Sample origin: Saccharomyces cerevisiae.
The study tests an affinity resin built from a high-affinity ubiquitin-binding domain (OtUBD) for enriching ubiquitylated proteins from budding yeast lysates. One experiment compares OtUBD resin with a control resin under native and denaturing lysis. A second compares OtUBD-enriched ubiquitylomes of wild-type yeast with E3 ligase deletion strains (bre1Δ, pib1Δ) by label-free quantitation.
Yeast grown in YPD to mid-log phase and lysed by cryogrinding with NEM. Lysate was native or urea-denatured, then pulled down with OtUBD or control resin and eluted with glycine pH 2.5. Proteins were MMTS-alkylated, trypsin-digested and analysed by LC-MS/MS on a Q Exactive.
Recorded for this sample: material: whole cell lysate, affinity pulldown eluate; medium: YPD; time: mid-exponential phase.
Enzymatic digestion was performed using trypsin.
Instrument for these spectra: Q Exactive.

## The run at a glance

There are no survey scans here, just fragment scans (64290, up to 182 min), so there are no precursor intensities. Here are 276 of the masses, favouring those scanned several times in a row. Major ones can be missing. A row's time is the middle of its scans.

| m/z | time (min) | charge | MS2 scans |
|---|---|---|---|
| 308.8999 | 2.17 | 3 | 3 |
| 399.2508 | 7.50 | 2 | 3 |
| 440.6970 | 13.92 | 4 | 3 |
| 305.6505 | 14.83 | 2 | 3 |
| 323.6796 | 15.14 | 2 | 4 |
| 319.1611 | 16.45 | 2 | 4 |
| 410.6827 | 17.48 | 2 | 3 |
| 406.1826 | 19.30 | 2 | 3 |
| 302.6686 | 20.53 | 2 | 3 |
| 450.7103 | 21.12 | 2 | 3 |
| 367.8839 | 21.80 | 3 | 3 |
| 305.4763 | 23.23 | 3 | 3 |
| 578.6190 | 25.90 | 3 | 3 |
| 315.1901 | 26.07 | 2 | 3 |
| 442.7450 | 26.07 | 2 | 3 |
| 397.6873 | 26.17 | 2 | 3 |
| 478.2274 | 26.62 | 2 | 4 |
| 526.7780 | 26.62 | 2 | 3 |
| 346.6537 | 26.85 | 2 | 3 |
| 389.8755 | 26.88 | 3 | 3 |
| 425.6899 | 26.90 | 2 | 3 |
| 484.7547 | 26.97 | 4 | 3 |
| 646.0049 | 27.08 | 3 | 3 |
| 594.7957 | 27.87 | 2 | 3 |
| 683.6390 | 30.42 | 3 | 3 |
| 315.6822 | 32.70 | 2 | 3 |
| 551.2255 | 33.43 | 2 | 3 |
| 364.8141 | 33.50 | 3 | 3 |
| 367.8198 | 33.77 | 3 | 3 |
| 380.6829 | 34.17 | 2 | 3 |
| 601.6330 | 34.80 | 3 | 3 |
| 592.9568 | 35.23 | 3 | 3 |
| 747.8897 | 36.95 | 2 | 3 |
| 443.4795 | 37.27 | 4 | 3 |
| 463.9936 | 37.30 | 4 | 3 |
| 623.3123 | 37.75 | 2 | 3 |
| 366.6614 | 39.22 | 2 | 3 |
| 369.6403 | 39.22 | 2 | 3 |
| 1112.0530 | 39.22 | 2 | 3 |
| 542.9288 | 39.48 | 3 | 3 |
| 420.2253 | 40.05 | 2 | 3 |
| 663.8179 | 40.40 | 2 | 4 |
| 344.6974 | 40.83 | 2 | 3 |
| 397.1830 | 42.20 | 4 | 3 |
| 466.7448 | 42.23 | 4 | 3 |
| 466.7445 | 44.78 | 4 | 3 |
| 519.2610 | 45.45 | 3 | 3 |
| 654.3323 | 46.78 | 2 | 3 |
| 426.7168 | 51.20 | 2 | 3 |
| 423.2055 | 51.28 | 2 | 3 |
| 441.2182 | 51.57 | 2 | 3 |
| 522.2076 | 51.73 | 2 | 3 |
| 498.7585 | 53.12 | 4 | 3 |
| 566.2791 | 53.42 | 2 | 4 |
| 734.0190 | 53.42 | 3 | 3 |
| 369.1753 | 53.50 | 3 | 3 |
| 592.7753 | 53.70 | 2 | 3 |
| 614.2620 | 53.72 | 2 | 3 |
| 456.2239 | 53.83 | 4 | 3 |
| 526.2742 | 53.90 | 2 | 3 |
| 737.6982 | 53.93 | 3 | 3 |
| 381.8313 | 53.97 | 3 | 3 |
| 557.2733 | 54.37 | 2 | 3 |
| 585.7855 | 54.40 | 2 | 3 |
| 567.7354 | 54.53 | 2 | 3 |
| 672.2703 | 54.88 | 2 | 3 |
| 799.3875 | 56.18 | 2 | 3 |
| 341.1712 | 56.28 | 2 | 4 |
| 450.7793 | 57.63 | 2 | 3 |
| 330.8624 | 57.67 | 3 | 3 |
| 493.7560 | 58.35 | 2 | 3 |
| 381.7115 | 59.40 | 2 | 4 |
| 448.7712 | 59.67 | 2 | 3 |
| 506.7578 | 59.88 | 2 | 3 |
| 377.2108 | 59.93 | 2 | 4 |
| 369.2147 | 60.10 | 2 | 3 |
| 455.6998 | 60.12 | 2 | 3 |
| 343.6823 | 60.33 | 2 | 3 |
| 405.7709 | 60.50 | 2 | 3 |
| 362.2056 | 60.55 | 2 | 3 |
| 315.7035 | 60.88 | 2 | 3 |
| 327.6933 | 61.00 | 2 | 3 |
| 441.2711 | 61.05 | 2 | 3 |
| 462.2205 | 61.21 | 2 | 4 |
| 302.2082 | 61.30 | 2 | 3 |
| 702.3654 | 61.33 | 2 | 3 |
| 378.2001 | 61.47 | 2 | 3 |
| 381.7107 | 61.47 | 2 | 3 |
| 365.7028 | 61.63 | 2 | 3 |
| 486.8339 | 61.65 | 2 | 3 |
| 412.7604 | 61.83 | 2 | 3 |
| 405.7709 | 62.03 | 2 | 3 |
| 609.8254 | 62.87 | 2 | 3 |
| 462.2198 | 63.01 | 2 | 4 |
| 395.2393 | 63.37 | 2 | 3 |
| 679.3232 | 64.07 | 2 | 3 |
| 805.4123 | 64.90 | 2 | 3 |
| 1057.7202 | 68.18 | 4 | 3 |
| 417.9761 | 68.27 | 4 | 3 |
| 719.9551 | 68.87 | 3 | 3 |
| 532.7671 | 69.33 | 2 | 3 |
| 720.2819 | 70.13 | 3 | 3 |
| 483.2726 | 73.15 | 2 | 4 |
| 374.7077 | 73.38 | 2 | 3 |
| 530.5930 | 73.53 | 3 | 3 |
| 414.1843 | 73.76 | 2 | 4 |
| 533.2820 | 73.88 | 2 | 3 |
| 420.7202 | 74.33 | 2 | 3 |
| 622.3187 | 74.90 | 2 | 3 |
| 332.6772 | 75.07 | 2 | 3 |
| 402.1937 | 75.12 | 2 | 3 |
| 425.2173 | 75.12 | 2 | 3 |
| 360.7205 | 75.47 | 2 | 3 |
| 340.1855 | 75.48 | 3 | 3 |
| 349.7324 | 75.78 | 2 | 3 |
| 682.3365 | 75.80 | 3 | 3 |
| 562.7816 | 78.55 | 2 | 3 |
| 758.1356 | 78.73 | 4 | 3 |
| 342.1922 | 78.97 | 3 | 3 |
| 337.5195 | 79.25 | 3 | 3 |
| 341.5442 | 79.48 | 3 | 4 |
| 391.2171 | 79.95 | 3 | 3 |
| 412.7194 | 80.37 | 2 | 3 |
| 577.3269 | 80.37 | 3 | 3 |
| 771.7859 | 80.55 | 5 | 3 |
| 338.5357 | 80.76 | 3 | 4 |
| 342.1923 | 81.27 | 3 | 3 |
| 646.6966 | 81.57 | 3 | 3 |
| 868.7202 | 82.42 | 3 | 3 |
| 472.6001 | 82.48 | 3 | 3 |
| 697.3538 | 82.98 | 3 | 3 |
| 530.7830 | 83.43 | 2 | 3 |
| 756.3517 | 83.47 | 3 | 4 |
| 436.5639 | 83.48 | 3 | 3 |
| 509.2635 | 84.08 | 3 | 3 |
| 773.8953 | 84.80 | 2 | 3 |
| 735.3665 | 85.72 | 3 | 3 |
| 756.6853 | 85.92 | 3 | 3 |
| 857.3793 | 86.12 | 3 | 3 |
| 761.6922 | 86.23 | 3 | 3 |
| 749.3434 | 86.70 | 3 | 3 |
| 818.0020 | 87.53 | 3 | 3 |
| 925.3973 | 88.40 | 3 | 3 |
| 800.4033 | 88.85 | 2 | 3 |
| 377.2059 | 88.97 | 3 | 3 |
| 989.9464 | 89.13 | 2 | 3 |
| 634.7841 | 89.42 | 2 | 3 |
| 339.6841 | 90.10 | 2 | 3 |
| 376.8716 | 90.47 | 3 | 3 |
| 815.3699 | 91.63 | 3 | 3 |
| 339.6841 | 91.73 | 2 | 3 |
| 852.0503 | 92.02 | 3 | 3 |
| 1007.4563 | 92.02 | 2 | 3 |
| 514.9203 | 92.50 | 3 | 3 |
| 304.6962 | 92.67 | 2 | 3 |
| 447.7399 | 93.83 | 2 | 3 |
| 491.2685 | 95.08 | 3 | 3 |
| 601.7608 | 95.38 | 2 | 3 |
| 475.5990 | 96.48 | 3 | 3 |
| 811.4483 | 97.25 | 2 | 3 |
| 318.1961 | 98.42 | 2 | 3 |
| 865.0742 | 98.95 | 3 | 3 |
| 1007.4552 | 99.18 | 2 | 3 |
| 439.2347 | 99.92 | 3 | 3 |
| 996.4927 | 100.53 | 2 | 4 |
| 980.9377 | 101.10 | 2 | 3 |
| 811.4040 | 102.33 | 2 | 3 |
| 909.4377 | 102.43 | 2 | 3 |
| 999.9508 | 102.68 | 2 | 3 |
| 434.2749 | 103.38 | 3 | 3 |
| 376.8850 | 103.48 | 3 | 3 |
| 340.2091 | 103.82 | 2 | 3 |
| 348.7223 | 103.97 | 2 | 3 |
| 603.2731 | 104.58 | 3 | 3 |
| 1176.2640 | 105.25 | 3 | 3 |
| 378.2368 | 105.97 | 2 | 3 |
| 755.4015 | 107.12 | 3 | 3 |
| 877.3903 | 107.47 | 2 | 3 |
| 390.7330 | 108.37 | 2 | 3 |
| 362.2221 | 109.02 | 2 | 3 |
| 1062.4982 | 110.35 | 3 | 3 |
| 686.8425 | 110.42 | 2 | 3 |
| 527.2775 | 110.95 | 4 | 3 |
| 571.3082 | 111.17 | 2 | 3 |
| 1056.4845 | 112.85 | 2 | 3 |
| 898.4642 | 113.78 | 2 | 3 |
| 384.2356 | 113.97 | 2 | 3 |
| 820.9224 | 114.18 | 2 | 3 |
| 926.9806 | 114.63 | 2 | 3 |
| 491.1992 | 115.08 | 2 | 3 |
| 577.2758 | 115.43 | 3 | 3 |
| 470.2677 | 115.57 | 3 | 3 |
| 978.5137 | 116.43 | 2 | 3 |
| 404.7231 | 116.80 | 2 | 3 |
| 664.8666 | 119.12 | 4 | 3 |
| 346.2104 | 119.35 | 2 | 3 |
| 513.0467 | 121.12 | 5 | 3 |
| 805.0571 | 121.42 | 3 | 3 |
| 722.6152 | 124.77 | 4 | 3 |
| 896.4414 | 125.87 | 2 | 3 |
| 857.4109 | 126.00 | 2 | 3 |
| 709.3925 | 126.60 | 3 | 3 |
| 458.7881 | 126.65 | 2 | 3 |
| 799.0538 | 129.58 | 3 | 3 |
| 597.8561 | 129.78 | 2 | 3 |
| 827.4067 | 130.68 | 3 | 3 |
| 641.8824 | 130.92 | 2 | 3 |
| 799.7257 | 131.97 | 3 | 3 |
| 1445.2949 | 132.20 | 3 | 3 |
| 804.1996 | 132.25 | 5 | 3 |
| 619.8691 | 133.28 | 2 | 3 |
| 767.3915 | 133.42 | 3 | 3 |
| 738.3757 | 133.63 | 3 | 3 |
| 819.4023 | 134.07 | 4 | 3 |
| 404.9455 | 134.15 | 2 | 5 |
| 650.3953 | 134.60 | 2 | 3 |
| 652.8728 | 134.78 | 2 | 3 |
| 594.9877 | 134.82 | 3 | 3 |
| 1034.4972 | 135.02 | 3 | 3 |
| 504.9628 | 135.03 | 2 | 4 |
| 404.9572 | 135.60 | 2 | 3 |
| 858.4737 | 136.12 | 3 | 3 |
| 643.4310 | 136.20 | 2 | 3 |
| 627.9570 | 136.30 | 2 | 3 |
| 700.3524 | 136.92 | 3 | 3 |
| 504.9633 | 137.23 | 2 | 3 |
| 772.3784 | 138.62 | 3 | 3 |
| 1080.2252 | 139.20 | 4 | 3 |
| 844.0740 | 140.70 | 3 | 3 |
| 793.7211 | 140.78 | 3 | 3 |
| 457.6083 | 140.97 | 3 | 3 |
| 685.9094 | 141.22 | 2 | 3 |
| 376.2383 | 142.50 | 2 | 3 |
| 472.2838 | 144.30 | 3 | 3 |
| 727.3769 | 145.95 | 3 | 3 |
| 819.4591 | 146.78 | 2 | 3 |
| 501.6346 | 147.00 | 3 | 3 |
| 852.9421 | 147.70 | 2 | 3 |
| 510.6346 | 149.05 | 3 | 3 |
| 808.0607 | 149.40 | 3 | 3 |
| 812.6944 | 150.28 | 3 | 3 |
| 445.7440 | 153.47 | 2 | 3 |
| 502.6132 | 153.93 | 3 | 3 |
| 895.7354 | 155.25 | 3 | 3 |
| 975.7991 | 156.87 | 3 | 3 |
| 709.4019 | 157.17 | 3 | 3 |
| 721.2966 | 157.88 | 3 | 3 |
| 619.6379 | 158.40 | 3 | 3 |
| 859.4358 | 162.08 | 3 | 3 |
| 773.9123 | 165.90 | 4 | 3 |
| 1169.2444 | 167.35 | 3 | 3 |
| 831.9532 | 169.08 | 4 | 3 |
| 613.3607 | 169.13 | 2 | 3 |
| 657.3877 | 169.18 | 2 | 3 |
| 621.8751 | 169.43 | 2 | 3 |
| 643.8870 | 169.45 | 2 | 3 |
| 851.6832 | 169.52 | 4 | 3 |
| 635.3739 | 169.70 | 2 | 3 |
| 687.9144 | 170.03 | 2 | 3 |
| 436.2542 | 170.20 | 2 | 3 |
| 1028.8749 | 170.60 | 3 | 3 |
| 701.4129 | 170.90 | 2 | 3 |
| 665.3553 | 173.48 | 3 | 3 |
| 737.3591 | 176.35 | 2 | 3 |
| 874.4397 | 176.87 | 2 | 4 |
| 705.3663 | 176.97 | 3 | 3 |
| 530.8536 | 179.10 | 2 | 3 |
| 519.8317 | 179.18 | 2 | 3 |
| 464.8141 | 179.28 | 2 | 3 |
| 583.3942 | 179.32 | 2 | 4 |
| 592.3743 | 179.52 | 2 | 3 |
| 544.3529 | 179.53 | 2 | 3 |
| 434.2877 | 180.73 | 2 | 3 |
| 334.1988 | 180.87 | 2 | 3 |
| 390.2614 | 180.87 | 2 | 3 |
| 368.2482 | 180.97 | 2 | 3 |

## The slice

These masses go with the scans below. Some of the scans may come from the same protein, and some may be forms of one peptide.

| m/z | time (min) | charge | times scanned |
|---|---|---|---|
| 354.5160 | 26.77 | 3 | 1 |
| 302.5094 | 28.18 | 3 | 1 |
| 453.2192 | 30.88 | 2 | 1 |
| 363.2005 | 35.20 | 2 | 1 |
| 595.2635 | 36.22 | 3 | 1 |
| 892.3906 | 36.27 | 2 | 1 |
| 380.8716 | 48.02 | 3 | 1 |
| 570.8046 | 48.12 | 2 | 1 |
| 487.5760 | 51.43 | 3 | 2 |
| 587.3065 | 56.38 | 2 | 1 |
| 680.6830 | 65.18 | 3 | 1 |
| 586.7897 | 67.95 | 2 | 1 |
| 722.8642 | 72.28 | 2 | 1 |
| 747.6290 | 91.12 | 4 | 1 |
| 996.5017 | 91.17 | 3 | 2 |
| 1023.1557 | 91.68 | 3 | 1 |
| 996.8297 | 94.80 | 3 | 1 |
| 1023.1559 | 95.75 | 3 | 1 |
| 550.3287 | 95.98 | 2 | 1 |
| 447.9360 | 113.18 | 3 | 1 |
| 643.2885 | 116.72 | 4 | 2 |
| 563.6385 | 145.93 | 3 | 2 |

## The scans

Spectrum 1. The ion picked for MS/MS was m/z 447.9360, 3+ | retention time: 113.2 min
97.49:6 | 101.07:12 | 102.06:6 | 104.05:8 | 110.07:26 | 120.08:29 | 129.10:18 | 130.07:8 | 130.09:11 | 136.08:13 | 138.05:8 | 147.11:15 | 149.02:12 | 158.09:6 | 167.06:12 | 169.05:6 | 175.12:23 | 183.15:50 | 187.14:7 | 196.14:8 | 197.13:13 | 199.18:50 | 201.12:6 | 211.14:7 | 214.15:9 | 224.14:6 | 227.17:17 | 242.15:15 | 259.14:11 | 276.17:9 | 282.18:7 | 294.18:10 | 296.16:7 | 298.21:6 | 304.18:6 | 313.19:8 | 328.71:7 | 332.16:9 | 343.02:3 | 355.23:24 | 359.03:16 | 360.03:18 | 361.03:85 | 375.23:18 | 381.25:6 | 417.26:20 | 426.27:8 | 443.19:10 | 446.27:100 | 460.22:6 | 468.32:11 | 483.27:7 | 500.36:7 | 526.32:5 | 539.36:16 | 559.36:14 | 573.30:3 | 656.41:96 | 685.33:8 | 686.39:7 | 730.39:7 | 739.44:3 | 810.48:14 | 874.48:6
Marked peaks:
175.12  y1 +R
276.17  y2 +T
375.23  y3 +V
446.27  y4 +A
559.36  y5 +I
656.41  y6 +P
328.71  y6++
874.48  y8 +AM[+15.9949]
227.17  b2 +LL
355.23  b3 +Q
468.32  b4 +L
539.36  b5 +A
686.39  b6 +M[+15.9949]
158.09  y1-NH3
259.14  y2-NH3
810.48  y8-CH4SO
199.18  a2
183.15  int. PI-CO
201.12  int. VT
211.14  int. PI
214.15  int. LQ-CO
242.15  int. LQ
282.18  int. PIA
313.19  int. QLA
332.16  int. LAM[+15.9949]
381.25  int. PIAV
426.27  int. LQLA
460.22  int. QLAM[+15.9949]
101.07  immonium Q
104.05  immonium M
Ranked matches: {"LLQLAM[+15.9949]PIAVTR": 0.99}
Source protein: Protein LDB19 (LDB19, Q12502)

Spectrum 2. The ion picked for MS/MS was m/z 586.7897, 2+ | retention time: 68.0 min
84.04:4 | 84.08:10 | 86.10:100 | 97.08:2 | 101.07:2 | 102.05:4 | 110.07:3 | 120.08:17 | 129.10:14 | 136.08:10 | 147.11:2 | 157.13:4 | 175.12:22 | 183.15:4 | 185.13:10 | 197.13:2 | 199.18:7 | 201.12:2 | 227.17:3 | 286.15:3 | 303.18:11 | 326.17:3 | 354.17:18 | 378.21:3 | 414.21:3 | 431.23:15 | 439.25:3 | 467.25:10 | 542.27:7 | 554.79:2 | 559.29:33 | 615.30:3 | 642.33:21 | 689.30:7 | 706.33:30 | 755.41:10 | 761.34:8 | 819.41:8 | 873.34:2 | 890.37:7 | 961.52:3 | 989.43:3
Marked peaks:
175.12  y1 +R
303.18  y2 +Q
431.23  y3 +Q
559.29  y4 +Q
706.33  y5 +M[+15.9949]
819.41  y6 +L
354.17  b3 +[-17.0265]-QEL
467.25  b4 +L
286.15  y2-NH3
414.21  y3-NH3
542.27  y4-NH3
642.33  y5-CH4SO
689.30  y5-NH3
755.41  y6-CH4SO
84.04  a1
326.17  a3
439.25  a4
554.79  precursor-CH4SO++
199.18  int. LL-CO
227.17  int. LL
86.10  immonium L/I
101.07  immonium Q
102.05  immonium E
Ranked matches: {"[-17.0265]-QELLM[+15.9949]QQQR": 0.99}
Source protein: Protein LDB19 (LDB19, Q12502)

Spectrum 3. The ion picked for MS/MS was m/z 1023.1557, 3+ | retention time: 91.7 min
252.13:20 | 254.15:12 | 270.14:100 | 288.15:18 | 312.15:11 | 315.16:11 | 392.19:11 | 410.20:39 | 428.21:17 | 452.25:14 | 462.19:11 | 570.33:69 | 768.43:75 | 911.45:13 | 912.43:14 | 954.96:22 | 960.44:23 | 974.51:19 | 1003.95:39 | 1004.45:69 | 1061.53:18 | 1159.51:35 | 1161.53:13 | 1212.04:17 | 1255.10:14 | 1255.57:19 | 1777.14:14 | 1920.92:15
Marked peaks:
570.33  y5
768.43  y7 +PT
1159.51  y10 +SHS[+79.9663]
960.44  y18++
1003.95  y19++ +S
288.15  b3 +LSS
1061.53  b11
974.51  y9-H3PO4
1255.57  y11-NH3
911.45  y18-H3PO4++
954.96  y19-H3PO4++
270.14  b3-H2O
315.16  int. SNI
1004.45  y19++ M+1
Ranked matches: {"LSSLSASTSNISPSTSSTSISHS[+79.9663]PTPANLR": 0.85, "other": 0.15}
Source protein: Protein LDB19 (LDB19, Q12502)

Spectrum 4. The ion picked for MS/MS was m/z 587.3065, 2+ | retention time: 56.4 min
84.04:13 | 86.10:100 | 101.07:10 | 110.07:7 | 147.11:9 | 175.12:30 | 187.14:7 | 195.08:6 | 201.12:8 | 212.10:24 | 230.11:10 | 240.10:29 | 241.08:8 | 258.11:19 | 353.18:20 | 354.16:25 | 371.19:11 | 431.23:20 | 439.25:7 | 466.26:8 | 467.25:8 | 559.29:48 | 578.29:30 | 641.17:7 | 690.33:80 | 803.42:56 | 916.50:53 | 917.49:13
Compared with scan 2, the neutral mass is about 1.03 Da heavier. Shared peaks include scan 2's y1, y3 and y4.
Marked peaks:
175.12  y1 +R
431.23  y3 +QQ
559.29  y4 +Q
690.33  y5 +M
803.42  y6 +L
916.50  y7 +L
258.11  b2 +QE
371.19  b3 +L
240.10  b2-H2O
241.08  b2-NH3
353.18  b3-H2O
354.16  b3-NH3
466.26  b4-H2O
467.25  b4-NH3
101.07  a1
230.11  a2
578.29  precursor-H2O++
84.04  immonium E-H2O
86.10  immonium L/I
Ranked matches: {"QELLMQQQR": 0.99}
Source protein: Protein LDB19 (LDB19, Q12502)

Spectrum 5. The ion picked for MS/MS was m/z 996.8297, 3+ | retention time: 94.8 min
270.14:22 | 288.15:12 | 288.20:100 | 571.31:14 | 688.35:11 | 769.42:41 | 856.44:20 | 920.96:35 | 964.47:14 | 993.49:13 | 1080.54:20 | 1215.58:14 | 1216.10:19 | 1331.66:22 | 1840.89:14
Compared with scan 3, this peptide measures about 78.98 Da lighter. The peaks in common include that scan's b3. Shifted by that mass, divided by the ion's charge: scan 3's y10 to 1080.54, y18++ to 920.96, y19++ to 964.47.
Marked peaks:
288.20  y2 +LR
571.31  y5 +PAN[+0.9840]
769.42  y7 +PT
856.44  y8 +S
1080.54  y10 +SH
1840.89  y18
920.96  y18++
964.47  y19++ +S
1215.58  y24++
288.15  b3 +LSS
270.14  b3-H2O
Ranked matches: {"LSSLSASTSNISPSTSSTSISHSPTPAN[+0.9840]LR": 0.90}
Source protein: Protein LDB19 (LDB19, Q12502)

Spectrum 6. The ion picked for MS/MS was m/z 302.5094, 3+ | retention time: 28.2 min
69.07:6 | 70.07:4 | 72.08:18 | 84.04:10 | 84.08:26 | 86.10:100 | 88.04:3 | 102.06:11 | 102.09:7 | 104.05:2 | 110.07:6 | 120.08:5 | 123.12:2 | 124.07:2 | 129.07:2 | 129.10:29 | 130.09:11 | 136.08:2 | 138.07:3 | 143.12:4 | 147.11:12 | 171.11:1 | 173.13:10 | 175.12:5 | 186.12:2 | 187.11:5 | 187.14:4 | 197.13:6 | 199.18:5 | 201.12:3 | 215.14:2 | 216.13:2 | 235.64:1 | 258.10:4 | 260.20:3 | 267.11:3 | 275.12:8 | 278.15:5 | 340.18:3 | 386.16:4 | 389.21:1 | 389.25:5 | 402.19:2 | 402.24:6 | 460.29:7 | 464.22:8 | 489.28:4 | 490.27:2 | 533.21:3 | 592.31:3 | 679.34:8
Marked peaks:
147.11  y1 +K
278.15  y2 +M
464.22  y4 +GE
592.31  y5 +K
679.34  y6 +S
340.18  y6++
129.10  y1-H2O
130.09  y1-NH3
199.18  a2
173.13  int. IS-CO
186.12  int. KG
201.12  int. IS
216.13  int. SK
402.19  int. SKGE
84.04  immonium E-H2O
84.08  immonium K-NH3
86.10  immonium L/I
102.06  immonium E
104.05  immonium M
Ranked matches: {"IISKGEMK": 0.99}
Source protein: Protein LDB19 (LDB19, Q12502)

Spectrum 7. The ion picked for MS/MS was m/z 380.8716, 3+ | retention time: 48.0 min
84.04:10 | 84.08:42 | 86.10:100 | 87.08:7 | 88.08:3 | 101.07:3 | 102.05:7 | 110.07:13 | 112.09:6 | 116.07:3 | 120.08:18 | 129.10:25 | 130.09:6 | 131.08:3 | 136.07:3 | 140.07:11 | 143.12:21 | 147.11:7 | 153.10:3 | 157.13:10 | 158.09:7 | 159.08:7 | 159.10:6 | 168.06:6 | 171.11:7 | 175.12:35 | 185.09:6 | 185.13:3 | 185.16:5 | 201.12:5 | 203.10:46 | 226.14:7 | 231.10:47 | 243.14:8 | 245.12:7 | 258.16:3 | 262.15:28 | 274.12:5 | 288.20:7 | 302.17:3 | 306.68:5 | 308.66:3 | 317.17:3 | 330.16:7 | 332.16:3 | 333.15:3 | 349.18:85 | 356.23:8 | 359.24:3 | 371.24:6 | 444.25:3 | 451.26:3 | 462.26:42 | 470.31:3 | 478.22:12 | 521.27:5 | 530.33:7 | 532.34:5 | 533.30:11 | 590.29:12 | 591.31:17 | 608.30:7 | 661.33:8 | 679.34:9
Marked peaks:
175.12  y1 +R
262.15  y2 +S
349.18  y3 +S
462.26  y4 +L
533.30  y5 +A
521.27  b5
608.30  b6 +S
679.34  b7 +A
158.09  y1-NH3
245.12  y2-NH3
332.16  y3-NH3
444.25  y4-H2O
590.29  b6-H2O
661.33  b7-H2O
131.08  int. SA-CO
157.13  int. AL-CO
159.08  int. SA
185.13  int. AL
201.12  int. LS
84.08  immonium K-NH3
86.10  immonium L/I
112.09  immonium R-NH3
120.08  immonium F
Ranked matches: {"KSTFGSALSSR": 0.99}
Source protein: Protein LDB19 (LDB19, Q12502)

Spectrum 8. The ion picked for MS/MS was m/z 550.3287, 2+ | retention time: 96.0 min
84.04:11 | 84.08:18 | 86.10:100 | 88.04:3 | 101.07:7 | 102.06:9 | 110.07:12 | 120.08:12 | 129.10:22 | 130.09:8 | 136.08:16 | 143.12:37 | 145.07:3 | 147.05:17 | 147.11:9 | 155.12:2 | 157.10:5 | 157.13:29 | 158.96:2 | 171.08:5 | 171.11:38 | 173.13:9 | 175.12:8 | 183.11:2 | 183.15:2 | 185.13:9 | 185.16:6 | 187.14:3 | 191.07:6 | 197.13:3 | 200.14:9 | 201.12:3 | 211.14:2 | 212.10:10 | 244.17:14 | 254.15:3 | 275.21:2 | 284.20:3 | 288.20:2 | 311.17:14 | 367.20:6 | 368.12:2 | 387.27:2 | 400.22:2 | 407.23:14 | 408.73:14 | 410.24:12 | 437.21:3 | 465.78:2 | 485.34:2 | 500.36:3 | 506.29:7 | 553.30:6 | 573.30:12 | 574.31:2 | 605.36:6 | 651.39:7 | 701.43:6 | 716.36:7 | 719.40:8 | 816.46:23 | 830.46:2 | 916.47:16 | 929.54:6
Marked peaks:
147.11  y1 +K
244.17  y2 +P
407.23  y3 +Y
506.29  y4 +V
605.36  y5 +V
719.40  y6 +N
816.46  y7 +P
408.73  y7++
929.54  y8 +L
171.11  b2 +AV
284.20  b3 +L
129.10  y1-H2O
130.09  y1-NH3
400.22  y7-NH3++
143.12  a2
183.15  int. LP-CO
211.14  int. LP
212.10  int. PN
311.17  int. PNV
410.24  int. PNVV
573.30  int. PNVVY
84.08  immonium K-NH3
86.10  immonium L/I
136.08  immonium Y
Ranked matches: {"AVLPNVVYPK": 0.99}
Source protein: Protein LDB19 (LDB19, Q12502)

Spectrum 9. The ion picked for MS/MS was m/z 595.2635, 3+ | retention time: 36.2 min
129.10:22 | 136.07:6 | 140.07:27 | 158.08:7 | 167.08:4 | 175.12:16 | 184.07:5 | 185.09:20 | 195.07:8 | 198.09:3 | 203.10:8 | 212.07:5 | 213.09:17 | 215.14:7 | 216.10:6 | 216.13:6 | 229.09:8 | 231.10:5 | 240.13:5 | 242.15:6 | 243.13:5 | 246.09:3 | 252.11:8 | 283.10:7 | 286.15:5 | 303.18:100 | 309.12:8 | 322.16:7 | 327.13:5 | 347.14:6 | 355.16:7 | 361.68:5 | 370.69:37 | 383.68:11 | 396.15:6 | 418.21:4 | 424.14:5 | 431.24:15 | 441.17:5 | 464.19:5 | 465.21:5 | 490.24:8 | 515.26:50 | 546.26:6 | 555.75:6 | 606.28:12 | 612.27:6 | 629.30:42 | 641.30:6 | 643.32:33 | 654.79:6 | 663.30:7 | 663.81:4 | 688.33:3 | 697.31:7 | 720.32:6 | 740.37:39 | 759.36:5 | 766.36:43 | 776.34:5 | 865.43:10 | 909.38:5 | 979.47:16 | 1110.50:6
Marked peaks:
175.12  y1 +R
303.18  y2 +Q
418.21  y3 +D
515.26  y4 +P
629.30  y5 +N
766.36  y6 +H
383.68  y6++
865.43  y7 +V
979.47  y8 +N
490.24  y8++
1110.50  y9 +M
555.75  y9++
606.28  y10++ +T
663.30  y11++ +N
720.32  y12++ +N
231.10  b2 +ET
286.15  y2-NH3
612.27  y5-NH3
654.79  y11-NH3++
213.09  b2-H2O
327.13  b3-H2O
441.17  b4-H2O
203.10  a2
198.09  int. TN-H2O
216.10  int. TN
229.09  int. NN
246.09  int. MN
252.11  int. HN
347.14  int. NTM
464.19  int. HNPD
Ranked matches: {"ETNNNTMNVHNPDQR": 0.99}
Source protein: Protein LDB19 (LDB19, Q12502)

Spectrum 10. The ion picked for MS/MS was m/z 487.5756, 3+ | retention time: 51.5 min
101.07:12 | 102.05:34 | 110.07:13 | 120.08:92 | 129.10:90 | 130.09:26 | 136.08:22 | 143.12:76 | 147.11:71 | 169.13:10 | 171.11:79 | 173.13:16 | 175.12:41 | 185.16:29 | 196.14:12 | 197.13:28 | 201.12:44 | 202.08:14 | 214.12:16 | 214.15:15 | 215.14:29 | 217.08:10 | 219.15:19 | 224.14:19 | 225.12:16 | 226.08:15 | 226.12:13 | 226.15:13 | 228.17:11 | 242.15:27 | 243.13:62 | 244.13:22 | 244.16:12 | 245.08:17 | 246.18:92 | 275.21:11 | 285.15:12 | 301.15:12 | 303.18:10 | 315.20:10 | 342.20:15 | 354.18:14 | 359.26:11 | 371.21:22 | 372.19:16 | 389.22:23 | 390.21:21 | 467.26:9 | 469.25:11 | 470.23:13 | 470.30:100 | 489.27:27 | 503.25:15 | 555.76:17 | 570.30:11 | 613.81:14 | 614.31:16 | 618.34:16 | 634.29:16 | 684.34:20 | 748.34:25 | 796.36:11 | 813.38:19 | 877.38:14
Marked peaks:
175.12  y1 +R
303.18  y2 +Q
390.21  y3 +S
244.13  y4++ +P
634.29  y5 +M[+15.9949]
748.34  y6 +N
877.38  y7 +E
171.11  b2 +VA
469.25  y4-H2O
470.23  y4-NH3
570.30  y5-CH4SO
684.34  y6-CH4SO
813.38  y7-CH4SO
143.12  a2
101.07  immonium Q
102.05  immonium E
Ranked matches: {"VAVNSLENM[+15.9949]PSQR": 0.99}
Source protein: Protein LDB19 (LDB19, Q12502)

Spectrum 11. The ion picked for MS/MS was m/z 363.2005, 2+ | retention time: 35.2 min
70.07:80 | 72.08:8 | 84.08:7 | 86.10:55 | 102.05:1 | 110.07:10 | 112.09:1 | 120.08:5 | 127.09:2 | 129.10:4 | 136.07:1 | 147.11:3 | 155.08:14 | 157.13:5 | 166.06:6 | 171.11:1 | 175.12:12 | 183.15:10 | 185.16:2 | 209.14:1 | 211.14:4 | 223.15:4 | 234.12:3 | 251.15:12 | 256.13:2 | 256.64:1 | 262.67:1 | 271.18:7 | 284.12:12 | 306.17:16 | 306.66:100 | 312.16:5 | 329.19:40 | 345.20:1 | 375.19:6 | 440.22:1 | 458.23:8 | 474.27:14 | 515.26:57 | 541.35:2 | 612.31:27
Marked peaks:
175.12  y1 +R
329.19  y3 +PG
458.23  y4 +E
515.26  y5 +G
612.31  y6 +P
306.66  y6++
211.14  b2 +LP
312.16  y3-NH3
440.22  y4-H2O
183.15  a2
127.09  int. PG-CO
155.08  int. PG
284.12  int. PGE
70.07  immonium P
86.10  immonium L/I
102.05  immonium E
112.09  immonium R-NH3
Ranked matches: {"LPGEPGR": 0.99}
Source protein: Protein LDB19 (LDB19, Q12502)

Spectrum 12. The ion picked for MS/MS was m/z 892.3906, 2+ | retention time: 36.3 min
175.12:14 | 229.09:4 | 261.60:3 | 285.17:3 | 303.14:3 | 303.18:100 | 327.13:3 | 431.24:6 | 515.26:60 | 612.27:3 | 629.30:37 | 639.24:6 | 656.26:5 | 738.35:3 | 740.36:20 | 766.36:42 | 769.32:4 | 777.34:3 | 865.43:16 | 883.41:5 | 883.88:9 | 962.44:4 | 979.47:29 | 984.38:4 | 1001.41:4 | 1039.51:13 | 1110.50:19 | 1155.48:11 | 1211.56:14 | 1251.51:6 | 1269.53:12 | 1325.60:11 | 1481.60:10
Same neutral mass as scan 9, in a different charge state and at about the same time. The peaks in common include that scan's y1, y2, y4, y5, y6, y7, y8 and y9.
Marked peaks:
175.12  y1 +R
303.18  y2 +Q
515.26  y4 +PD
629.30  y5 +N
766.36  y6 +H
865.43  y7 +V
979.47  y8 +N
1110.50  y9 +M
1211.56  y10 +T
1325.60  y11 +N
777.34  y13++ +NN
1155.48  b10
1269.53  b11 +N
1481.60  b13 +PD
285.17  y2-H2O
612.27  y5-NH3
962.44  y8-NH3
327.13  b3-H2O
656.26  b6-H2O
1251.51  b11-H2O
883.88  precursor-NH3++
229.09  int. NN
Ranked matches: {"ETNNNTMNVHNPDQR": 0.99}
Source protein: Protein LDB19 (LDB19, Q12502)

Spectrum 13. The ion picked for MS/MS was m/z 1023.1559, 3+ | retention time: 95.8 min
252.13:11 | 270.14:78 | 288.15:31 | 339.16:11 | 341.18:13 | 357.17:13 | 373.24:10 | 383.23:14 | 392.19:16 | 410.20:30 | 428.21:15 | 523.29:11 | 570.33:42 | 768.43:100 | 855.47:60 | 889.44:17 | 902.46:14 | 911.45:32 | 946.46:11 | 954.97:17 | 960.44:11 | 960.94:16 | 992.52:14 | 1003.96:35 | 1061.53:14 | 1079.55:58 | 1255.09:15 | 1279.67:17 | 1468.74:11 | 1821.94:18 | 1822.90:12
Marked peaks:
570.33  y5
768.43  y7 +PT
855.47  y8 +S
992.52  y9 +H
1079.55  y10 +S
1279.67  y12 +SI
960.44  y18++
1003.96  y19++ +S
1255.09  y24++
288.15  b3 +LSS
1061.53  b11
911.45  y18-H3PO4++
954.97  y19-H3PO4++
270.14  b3-H2O
383.23  b4-H2O
960.94  y18++ M+1
Ranked matches: {"LSSLSASTSNISPS[+79.9663]TSSTSISHSPTPANLR": 0.25, "LSSLSASTSNISPSTS[+79.9663]STSISHSPTPANLR": 0.25, "LSSLSASTSNISPSTSS[+79.9663]TSISHSPTPANLR": 0.15, "LSSLSASTSNISPST[+79.9663]SSTSISHSPTPANLR": 0.10, "other": 0.25}
Positional isomers that this scan does not fully resolve.
Source protein: Protein LDB19 (LDB19, Q12502), if the peptide is right

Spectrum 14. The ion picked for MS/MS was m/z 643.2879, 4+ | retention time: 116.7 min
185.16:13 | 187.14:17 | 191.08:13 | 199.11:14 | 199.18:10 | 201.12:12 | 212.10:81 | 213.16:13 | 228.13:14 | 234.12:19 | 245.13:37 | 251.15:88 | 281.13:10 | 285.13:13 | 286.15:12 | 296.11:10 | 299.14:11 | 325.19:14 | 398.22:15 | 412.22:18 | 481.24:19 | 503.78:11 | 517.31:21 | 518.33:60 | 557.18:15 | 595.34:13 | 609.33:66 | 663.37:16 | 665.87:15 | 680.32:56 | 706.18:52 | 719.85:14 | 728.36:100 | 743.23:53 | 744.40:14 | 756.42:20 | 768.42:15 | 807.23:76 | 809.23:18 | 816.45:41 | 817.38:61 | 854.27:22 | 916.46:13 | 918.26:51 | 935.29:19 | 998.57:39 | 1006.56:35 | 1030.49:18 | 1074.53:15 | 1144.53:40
Marked peaks:
296.11  y2 +C[+45.9877]K
557.18  y4 +M[+15.9949]N
706.18  y5 +C[+45.9877]
807.23  y6 +T
935.29  y7 +Q
251.15  b2 +IH
398.22  b3 +F
663.37  b5 +HK
1006.56  b8 +PFV
503.78  b8++
609.33  b10++ +PN
665.87  b11++ +I
743.23  y6-CH4SO
918.26  y7-NH3
744.40  b13-NH3++
325.19  int. PNI
412.22  int. PNIS
Ranked matches: {"IHFHKPFVPNISSMQTC[+45.9877]M[+15.9949]NC[+45.9877]K": 0.99}
Source protein: Protein LDB19 (LDB19, Q12502)
Probably mixed in: KYLLPSNISVPTINNVHTSESTR, charge 4, m/z 643.35; its peaks: b4 518.33, y6 680.32, b7 816.45, y7 817.38, y9 1030.49, y10 1144.53

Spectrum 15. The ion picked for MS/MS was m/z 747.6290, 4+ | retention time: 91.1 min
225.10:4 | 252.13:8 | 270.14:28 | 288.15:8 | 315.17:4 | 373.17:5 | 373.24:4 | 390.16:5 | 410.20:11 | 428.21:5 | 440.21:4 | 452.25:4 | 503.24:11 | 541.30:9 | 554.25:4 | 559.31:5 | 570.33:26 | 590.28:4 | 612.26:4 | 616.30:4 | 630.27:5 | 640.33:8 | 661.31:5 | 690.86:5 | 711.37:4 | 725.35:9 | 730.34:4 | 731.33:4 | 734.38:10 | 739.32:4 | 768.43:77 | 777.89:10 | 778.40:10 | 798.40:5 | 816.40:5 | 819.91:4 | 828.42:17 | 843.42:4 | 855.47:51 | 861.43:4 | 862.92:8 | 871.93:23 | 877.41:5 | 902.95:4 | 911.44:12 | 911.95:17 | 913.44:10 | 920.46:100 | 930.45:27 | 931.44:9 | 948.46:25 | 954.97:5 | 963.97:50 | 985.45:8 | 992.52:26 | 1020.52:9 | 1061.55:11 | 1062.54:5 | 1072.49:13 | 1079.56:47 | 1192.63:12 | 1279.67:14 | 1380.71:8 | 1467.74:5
Compared with scan 5, the neutral mass is about 0.98 Da lighter. The peaks in common include scan 5's b3. Shifted by that mass, divided by the ion's charge: scan 5's y5 to 570.33, y7 to 768.43, y8 to 855.47, y10 to 1079.56, y18++ to 920.46.
Marked peaks:
570.33  y5
768.43  y7 +PT
855.47  y8 +S
992.52  y9 +H
1079.56  y10 +S
1192.63  y11 +I
1279.67  y12 +S
640.33  y12++
1380.71  y13 +T
690.86  y13++
1467.74  y14 +S
734.38  y14++
777.89  y15++ +S
828.42  y16++ +T
871.93  y17++ +S
920.46  y18++ +P
963.97  y19++ +S
1020.52  y20++ +I
288.15  b3 +LSS
559.31  b6 +LSA
948.46  b10
1061.55  b11 +I
1062.54  y10-NH3
819.91  y16-NH3++
862.92  y17-H2O++
911.44  y18-H2O++
911.95  y18-NH3++
954.97  y19-H2O++
270.14  b3-H2O
541.30  b6-H2O
816.40  b9-H2O
930.45  b10-H2O
931.44  b10-NH3
225.10  int. SH
315.17  int. SNI
373.17  int. SPST
390.16  int. STSN
778.40  y15++ M+1
Ranked matches: {"LSSLSASTSNISPSTSSTSISHSPTPANLR": 0.99}
Source protein: Protein LDB19 (LDB19, Q12502)

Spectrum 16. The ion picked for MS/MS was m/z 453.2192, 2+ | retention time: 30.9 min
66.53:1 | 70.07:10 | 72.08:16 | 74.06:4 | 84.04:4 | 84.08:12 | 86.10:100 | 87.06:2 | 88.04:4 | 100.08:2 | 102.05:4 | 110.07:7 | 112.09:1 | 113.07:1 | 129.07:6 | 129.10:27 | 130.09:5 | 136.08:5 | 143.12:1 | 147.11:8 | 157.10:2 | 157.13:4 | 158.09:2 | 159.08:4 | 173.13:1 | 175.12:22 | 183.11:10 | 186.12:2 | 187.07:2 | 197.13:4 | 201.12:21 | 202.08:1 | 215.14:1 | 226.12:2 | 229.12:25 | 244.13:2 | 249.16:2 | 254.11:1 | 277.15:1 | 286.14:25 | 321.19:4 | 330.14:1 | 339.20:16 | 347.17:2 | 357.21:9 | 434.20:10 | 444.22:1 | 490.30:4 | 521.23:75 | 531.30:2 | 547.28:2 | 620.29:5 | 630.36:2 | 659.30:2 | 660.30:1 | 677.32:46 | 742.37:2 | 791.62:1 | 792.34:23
Marked peaks:
175.12  y1 +R
347.17  y3 +GD
434.20  y4 +S
521.23  y5 +S
620.29  y6 +V
677.32  y7 +G
792.34  y8 +D
229.12  b2 +LD
286.14  b3 +G
158.09  y1-NH3
330.14  y3-NH3
659.30  y7-H2O
660.30  y7-NH3
201.12  a2
129.10  int. GV-CO
157.10  int. GV
226.12  int. GVS-H2O
244.13  int. GVS
72.08  immonium V
86.10  immonium L/I
88.04  immonium D
112.09  immonium R-NH3
Ranked matches: {"LDGVSSGDR": 0.99}
Source protein: Protein LDB19 (LDB19, Q12502)

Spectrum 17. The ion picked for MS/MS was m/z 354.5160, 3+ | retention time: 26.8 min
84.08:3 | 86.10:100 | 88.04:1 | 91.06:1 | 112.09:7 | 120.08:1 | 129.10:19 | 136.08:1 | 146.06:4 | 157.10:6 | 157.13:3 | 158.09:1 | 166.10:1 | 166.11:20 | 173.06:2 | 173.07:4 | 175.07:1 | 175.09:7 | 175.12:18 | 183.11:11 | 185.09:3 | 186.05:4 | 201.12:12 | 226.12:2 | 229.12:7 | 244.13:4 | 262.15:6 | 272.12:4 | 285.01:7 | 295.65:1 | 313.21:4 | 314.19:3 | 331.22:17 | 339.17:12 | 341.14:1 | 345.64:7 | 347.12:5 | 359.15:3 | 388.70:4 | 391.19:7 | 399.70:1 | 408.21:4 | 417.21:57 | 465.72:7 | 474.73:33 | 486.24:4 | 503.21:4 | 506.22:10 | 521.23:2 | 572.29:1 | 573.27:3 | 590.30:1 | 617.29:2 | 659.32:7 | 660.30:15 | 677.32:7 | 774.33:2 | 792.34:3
Compared with scan 16, this peptide measures about 156.10 Da heavier. Recurring here: scan 16's b2 and y1. Moved by the same mass: that scan's y4 to 590.30 (y5 here).
Marked peaks:
175.12  y1 +R
331.22  y2 +R
166.11  y2++
590.30  y5 +SGD
295.65  y5++
339.17  y6++ +S
388.70  y7++ +V
417.21  y8++ +G
474.73  y9++ +D
229.12  b2 +LD
158.09  y1-NH3
313.21  y2-H2O
314.19  y2-NH3
486.24  y4-NH3
572.29  y5-H2O
573.27  y5-NH3
659.32  y6-H2O
660.30  y6-NH3
408.21  y8-H2O++
465.72  y9-H2O++
201.12  a2
129.10  int. GV-CO
157.10  int. GV
173.06  int. DG
175.07  int. SS
226.12  int. GVS-H2O
244.13  int. GVS
272.12  int. DGV
347.12  int. SSGD
359.15  int. DGVS
86.10  immonium L/I
88.04  immonium D
112.09  immonium R-NH3
Ranked matches: {"LDGVSSGDRR": 0.99}
Source protein: Protein LDB19 (LDB19, Q12502)

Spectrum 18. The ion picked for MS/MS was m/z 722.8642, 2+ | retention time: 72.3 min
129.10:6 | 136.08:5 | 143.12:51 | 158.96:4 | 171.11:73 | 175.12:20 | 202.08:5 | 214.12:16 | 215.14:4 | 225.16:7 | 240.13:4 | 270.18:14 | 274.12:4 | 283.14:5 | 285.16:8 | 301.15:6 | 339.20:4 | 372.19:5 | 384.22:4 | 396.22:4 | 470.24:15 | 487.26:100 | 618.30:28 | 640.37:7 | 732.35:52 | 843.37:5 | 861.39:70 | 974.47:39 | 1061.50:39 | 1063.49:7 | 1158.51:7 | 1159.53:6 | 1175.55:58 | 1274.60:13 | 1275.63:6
Against scan 10, the neutral mass is about 15.99 Da lighter. Recurring here: scan 10's b2 and y1. Moved by the same mass: that scan's y5 to 618.30, y6 to 732.35, y7 to 861.39.
Marked peaks:
175.12  y1 +R
487.26  y4 +PSQ
618.30  y5 +M
732.35  y6 +N
861.39  y7 +E
974.47  y8 +L
1061.50  y9 +S
1175.55  y10 +N
171.11  b2 +VA
270.18  b3 +V
384.22  b4 +N
470.24  y4-NH3
843.37  y7-H2O
143.12  a2
202.08  int. NS
214.12  int. VN
283.14  int. VNS-H2O
285.16  int. AVN
301.15  int. VNS
372.19  int. AVNS
Ranked matches: {"VAVNSLENMPSQR": 0.99}
Source protein: Protein LDB19 (LDB19, Q12502)

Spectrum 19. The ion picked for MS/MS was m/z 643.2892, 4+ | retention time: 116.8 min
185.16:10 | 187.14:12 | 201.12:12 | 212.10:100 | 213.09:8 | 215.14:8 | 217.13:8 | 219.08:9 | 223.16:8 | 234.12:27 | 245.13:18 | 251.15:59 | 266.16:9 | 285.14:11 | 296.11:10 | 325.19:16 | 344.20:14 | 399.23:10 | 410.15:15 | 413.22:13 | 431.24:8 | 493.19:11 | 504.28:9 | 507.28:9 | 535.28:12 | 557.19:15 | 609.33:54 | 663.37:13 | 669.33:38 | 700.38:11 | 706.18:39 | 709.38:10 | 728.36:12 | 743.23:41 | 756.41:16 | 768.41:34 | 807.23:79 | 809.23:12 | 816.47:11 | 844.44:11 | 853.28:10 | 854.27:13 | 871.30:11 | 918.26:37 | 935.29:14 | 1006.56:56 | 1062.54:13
Same precursor as scan 14 and at about the same time. Shared peaks include that scan's b5, b8, b10++, y2, y4, y5, y6 and y7.
Marked peaks:
296.11  y2 +C[+45.9877]K
410.15  y3 +N
557.19  y4 +M[+15.9949]
706.18  y5 +C[+45.9877]
807.23  y6 +T
935.29  y7 +Q
251.15  b2 +IH
535.28  b4 +FH
663.37  b5 +K
1006.56  b8 +PFV
609.33  b10++ +PN
493.19  y4-CH4SO
743.23  y6-CH4SO
871.30  y7-CH4SO
918.26  y7-NH3
700.38  b12-H2O++
223.16  a2
507.28  a4
201.12  int. IS
212.10  int. PN
217.13  int. PF-CO
219.08  int. SM
245.13  int. PF
266.16  int. HK
285.14  int. HF
325.19  int. PNI
344.20  int. PFV
Ranked matches: {"IHFHKPFVPNISSMQTC[+45.9877]M[+15.9949]NC[+45.9877]K": 0.99}
Source protein: Protein LDB19 (LDB19, Q12502)

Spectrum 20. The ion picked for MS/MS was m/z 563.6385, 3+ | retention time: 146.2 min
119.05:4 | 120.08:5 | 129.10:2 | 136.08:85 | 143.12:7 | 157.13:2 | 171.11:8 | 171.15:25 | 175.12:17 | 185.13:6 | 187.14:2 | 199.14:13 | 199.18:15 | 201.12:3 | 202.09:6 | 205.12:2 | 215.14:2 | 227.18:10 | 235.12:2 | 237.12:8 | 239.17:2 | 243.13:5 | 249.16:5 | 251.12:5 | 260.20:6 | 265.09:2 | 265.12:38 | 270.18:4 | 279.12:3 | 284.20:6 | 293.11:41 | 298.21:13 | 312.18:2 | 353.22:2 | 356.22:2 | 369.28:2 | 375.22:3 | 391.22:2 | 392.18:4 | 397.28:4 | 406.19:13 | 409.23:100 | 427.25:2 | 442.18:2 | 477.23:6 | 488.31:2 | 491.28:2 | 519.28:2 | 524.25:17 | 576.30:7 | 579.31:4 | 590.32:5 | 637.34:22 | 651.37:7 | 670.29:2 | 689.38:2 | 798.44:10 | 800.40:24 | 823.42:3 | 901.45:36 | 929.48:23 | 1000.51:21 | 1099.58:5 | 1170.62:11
Marked peaks:
175.12  y1 +R
312.18  y2 +H
409.23  y3 +P
205.12  y3++
524.25  y4 +D
637.34  y5 +I
800.40  y6 +Y
901.45  y7 +T
1000.51  y8 +V
1099.58  y9 +V
1170.62  y10 +A
293.11  b2 +YE
406.19  b3 +L
519.28  b4 +I
590.32  b5 +A
689.38  b6 +V
391.22  y3-H2O
265.12  a2
491.28  a4
143.12  int. AV-CO
157.13  int. IA-CO
171.11  int. AV
171.15  int. VV-CO
185.13  int. IA
199.14  int. VV
199.18  int. LI-CO
201.12  int. VT
215.14  int. EL-CO
227.18  int. LI
235.12  int. PH
243.13  int. EL
270.18  int. AVV
284.20  int. IAV
298.21  int. LIA
356.22  int. ELI
392.18  int. YID
427.25  int. ELIA
136.08  immonium Y
Ranked matches: {"YELIAVVTYIDPHR": 0.99}
Source protein: Protein LDB19 (LDB19, Q12502)

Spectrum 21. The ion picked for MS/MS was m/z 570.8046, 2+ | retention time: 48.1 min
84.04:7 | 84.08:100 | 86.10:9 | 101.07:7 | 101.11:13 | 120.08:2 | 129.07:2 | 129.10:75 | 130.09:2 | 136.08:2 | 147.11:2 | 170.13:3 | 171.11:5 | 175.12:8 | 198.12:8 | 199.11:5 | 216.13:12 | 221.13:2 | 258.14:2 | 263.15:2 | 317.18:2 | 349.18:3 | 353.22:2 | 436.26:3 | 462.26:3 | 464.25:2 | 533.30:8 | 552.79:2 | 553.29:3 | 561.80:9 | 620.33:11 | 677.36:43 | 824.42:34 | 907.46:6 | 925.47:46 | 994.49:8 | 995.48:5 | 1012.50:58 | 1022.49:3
Same neutral mass as scan 7, at another charge and at about the same time. The peaks in common include that scan's y1, y3, y4 and y5.
Marked peaks:
175.12  y1 +R
349.18  y3 +SS
462.26  y4 +L
533.30  y5 +A
620.33  y6 +S
677.36  y7 +G
824.42  y8 +F
925.47  y9 +T
1012.50  y10 +S
216.13  b2 +KS
317.18  b3 +T
464.25  b4 +F
907.46  y9-H2O
994.49  y10-H2O
995.48  y10-NH3
198.12  b2-H2O
199.11  b2-NH3
101.11  a1
561.80  precursor-H2O++
84.08  immonium K-NH3
86.10  immonium L/I
120.08  immonium F
Ranked matches: {"KSTFGSALSSR": 0.99}
Source protein: Protein LDB19 (LDB19, Q12502)

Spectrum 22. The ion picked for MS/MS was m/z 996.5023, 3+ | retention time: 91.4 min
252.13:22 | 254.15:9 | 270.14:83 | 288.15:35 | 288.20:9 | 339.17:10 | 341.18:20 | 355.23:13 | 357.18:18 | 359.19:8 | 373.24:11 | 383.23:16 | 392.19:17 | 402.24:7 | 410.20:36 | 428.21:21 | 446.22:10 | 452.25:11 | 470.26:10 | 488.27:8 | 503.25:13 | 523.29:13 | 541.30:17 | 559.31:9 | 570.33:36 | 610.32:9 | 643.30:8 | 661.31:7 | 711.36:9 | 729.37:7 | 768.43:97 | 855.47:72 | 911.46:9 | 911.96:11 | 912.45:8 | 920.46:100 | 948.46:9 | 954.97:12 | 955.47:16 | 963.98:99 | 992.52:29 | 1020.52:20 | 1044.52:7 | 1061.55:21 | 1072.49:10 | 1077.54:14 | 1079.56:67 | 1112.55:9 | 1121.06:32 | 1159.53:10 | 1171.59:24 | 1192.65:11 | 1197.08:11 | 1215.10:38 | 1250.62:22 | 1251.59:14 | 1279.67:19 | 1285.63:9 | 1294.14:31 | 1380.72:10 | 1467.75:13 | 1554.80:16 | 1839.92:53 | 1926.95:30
The same neutral mass as scan 15, at another charge and at about the same time. Shared peaks include scan 15's y10, y11, y12, y13, y14, y18++, y19++ and y20++.
Marked peaks:
288.20  y2 +LR
402.24  y3 +N
570.33  y5 +PA
768.43  y7 +PT
855.47  y8 +S
992.52  y9 +H
1079.56  y10 +S
1192.65  y11 +I
1279.67  y12 +S
1380.72  y13 +T
1467.75  y14 +S
1554.80  y15 +S
1839.92  y18 +PST
920.46  y18++
1926.95  y19 +S
963.98  y19++
1020.52  y20++ +I
1077.54  y21++ +N
1121.06  y22++ +S
1171.59  y23++ +T
1215.10  y24++ +S
1250.62  y25++ +A
1294.14  y26++ +S
288.15  b3 +LSS
488.27  b5 +LS
559.31  b6 +A
948.46  b10
1061.55  b11 +I
911.46  y18-H2O++
954.97  y19-H2O++
955.47  y19-NH3++
1112.55  y22-NH3++
1285.63  y26-NH3++
270.14  b3-H2O
383.23  b4-H2O
470.26  b5-H2O
541.30  b6-H2O
729.37  b8-H2O
1044.52  b11-NH3
359.19  int. SLSA
911.96  y18-H2O++ M+1
Ranked matches: {"LSSLSASTSNISPSTSSTSISHSPTPANLR": 0.99}
Source protein: Protein LDB19 (LDB19, Q12502)

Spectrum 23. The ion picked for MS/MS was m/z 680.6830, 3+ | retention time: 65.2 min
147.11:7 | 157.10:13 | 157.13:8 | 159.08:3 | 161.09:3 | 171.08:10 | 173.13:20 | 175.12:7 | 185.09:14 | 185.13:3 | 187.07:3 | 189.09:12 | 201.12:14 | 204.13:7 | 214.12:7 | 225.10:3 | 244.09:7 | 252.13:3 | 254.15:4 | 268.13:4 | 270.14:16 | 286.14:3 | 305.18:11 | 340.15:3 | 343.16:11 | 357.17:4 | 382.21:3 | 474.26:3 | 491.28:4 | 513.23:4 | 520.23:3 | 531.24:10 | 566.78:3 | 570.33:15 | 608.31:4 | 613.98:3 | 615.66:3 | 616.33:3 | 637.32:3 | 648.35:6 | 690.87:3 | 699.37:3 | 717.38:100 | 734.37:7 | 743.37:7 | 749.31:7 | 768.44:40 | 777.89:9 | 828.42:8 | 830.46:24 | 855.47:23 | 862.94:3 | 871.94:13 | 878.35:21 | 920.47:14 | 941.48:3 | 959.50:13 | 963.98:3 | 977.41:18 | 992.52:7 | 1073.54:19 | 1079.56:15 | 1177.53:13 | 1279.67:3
Compared with scan 22, this peptide measures about 947.46 Da lighter. Recurring here: scan 22's y5, y7, y8, y9, y10, y12, y18++ and y19++.
Marked peaks:
175.12  y1 +R
570.33  y5
768.44  y7 +PT
855.47  y8 +S
992.52  y9 +H
1079.56  y10 +S
1279.67  y12 +SI
690.87  y13++ +T
734.37  y14++ +S
777.89  y15++ +S
828.42  y16++ +T
871.94  y17++ +S
920.47  y18++ +P
613.98  y18+++
963.98  y19++ +S
201.12  b2 +IS
173.13  a2
252.13  int. TPA-H2O
270.14  int. TPA
Ranked matches: {"ISPSTSSTSISHSPTPANLR": 0.99}
Source protein: Protein LDB19 (LDB19, Q12502)

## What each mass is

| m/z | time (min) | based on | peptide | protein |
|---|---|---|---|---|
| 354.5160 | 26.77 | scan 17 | LDGVSSGDRR | LDB19 |
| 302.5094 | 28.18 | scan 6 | IISKGEMK | LDB19 |
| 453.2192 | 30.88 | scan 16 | LDGVSSGDR | LDB19 |
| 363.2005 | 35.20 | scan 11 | LPGEPGR | LDB19 |
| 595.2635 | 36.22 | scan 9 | ETNNNTMNVHNPDQR | LDB19 |
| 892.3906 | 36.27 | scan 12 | ETNNNTMNVHNPDQR | LDB19 |
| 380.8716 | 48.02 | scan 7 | KSTFGSALSSR | LDB19 |
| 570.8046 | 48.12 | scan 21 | KSTFGSALSSR | LDB19 |
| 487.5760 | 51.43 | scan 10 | VAVNSLENM[+15.9949]PSQR | LDB19 |
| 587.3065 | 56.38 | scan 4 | QELLMQQQR | LDB19 |
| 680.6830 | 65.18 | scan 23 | ISPSTSSTSISHSPTPANLR | LDB19 |
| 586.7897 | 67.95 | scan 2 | [-17.0265]-QELLM[+15.9949]QQQR | LDB19 |
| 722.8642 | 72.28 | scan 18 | VAVNSLENMPSQR | LDB19 |
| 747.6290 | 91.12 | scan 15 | LSSLSASTSNISPSTSSTSISHSPTPANLR | LDB19 |
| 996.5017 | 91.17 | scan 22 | LSSLSASTSNISPSTSSTSISHSPTPANLR | LDB19 |
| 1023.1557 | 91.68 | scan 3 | LSSLSASTSNISPSTSSTSISHS[+79.9663]PTPANLR | LDB19 |
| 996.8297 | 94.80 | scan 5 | LSSLSASTSNISPSTSSTSISHSPTPAN[+0.9840]LR | LDB19 |
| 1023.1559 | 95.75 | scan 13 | LSSLSASTSNISPS[+79.9663]TSSTSISHSPTPANLR (only a guess) | LDB19, if the peptide is right |
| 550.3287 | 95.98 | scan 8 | AVLPNVVYPK | LDB19 |
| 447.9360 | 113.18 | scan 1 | LLQLAM[+15.9949]PIAVTR | LDB19 |
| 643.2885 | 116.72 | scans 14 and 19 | IHFHKPFVPNISSMQTC[+45.9877]M[+15.9949]NC[+45.9877]K | LDB19 |
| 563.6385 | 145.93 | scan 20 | YELIAVVTYIDPHR | LDB19 |

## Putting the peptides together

- Scans 1, 2, 3, 4, 5, 6, 7, 8, 9, 10, 11, 12, 14, 15, 16, 17, 18, 19, 20, 21, 22 and 23: 14 peptides of Protein LDB19 (LDB19, Q12502). These scans cover residues 91-131, 152-172, 223-236, 257-268, 291-300, 309-318, 380-399, 444-452, 475-482 and 580-594 of its 818 residues. Scan 13 may belong here too.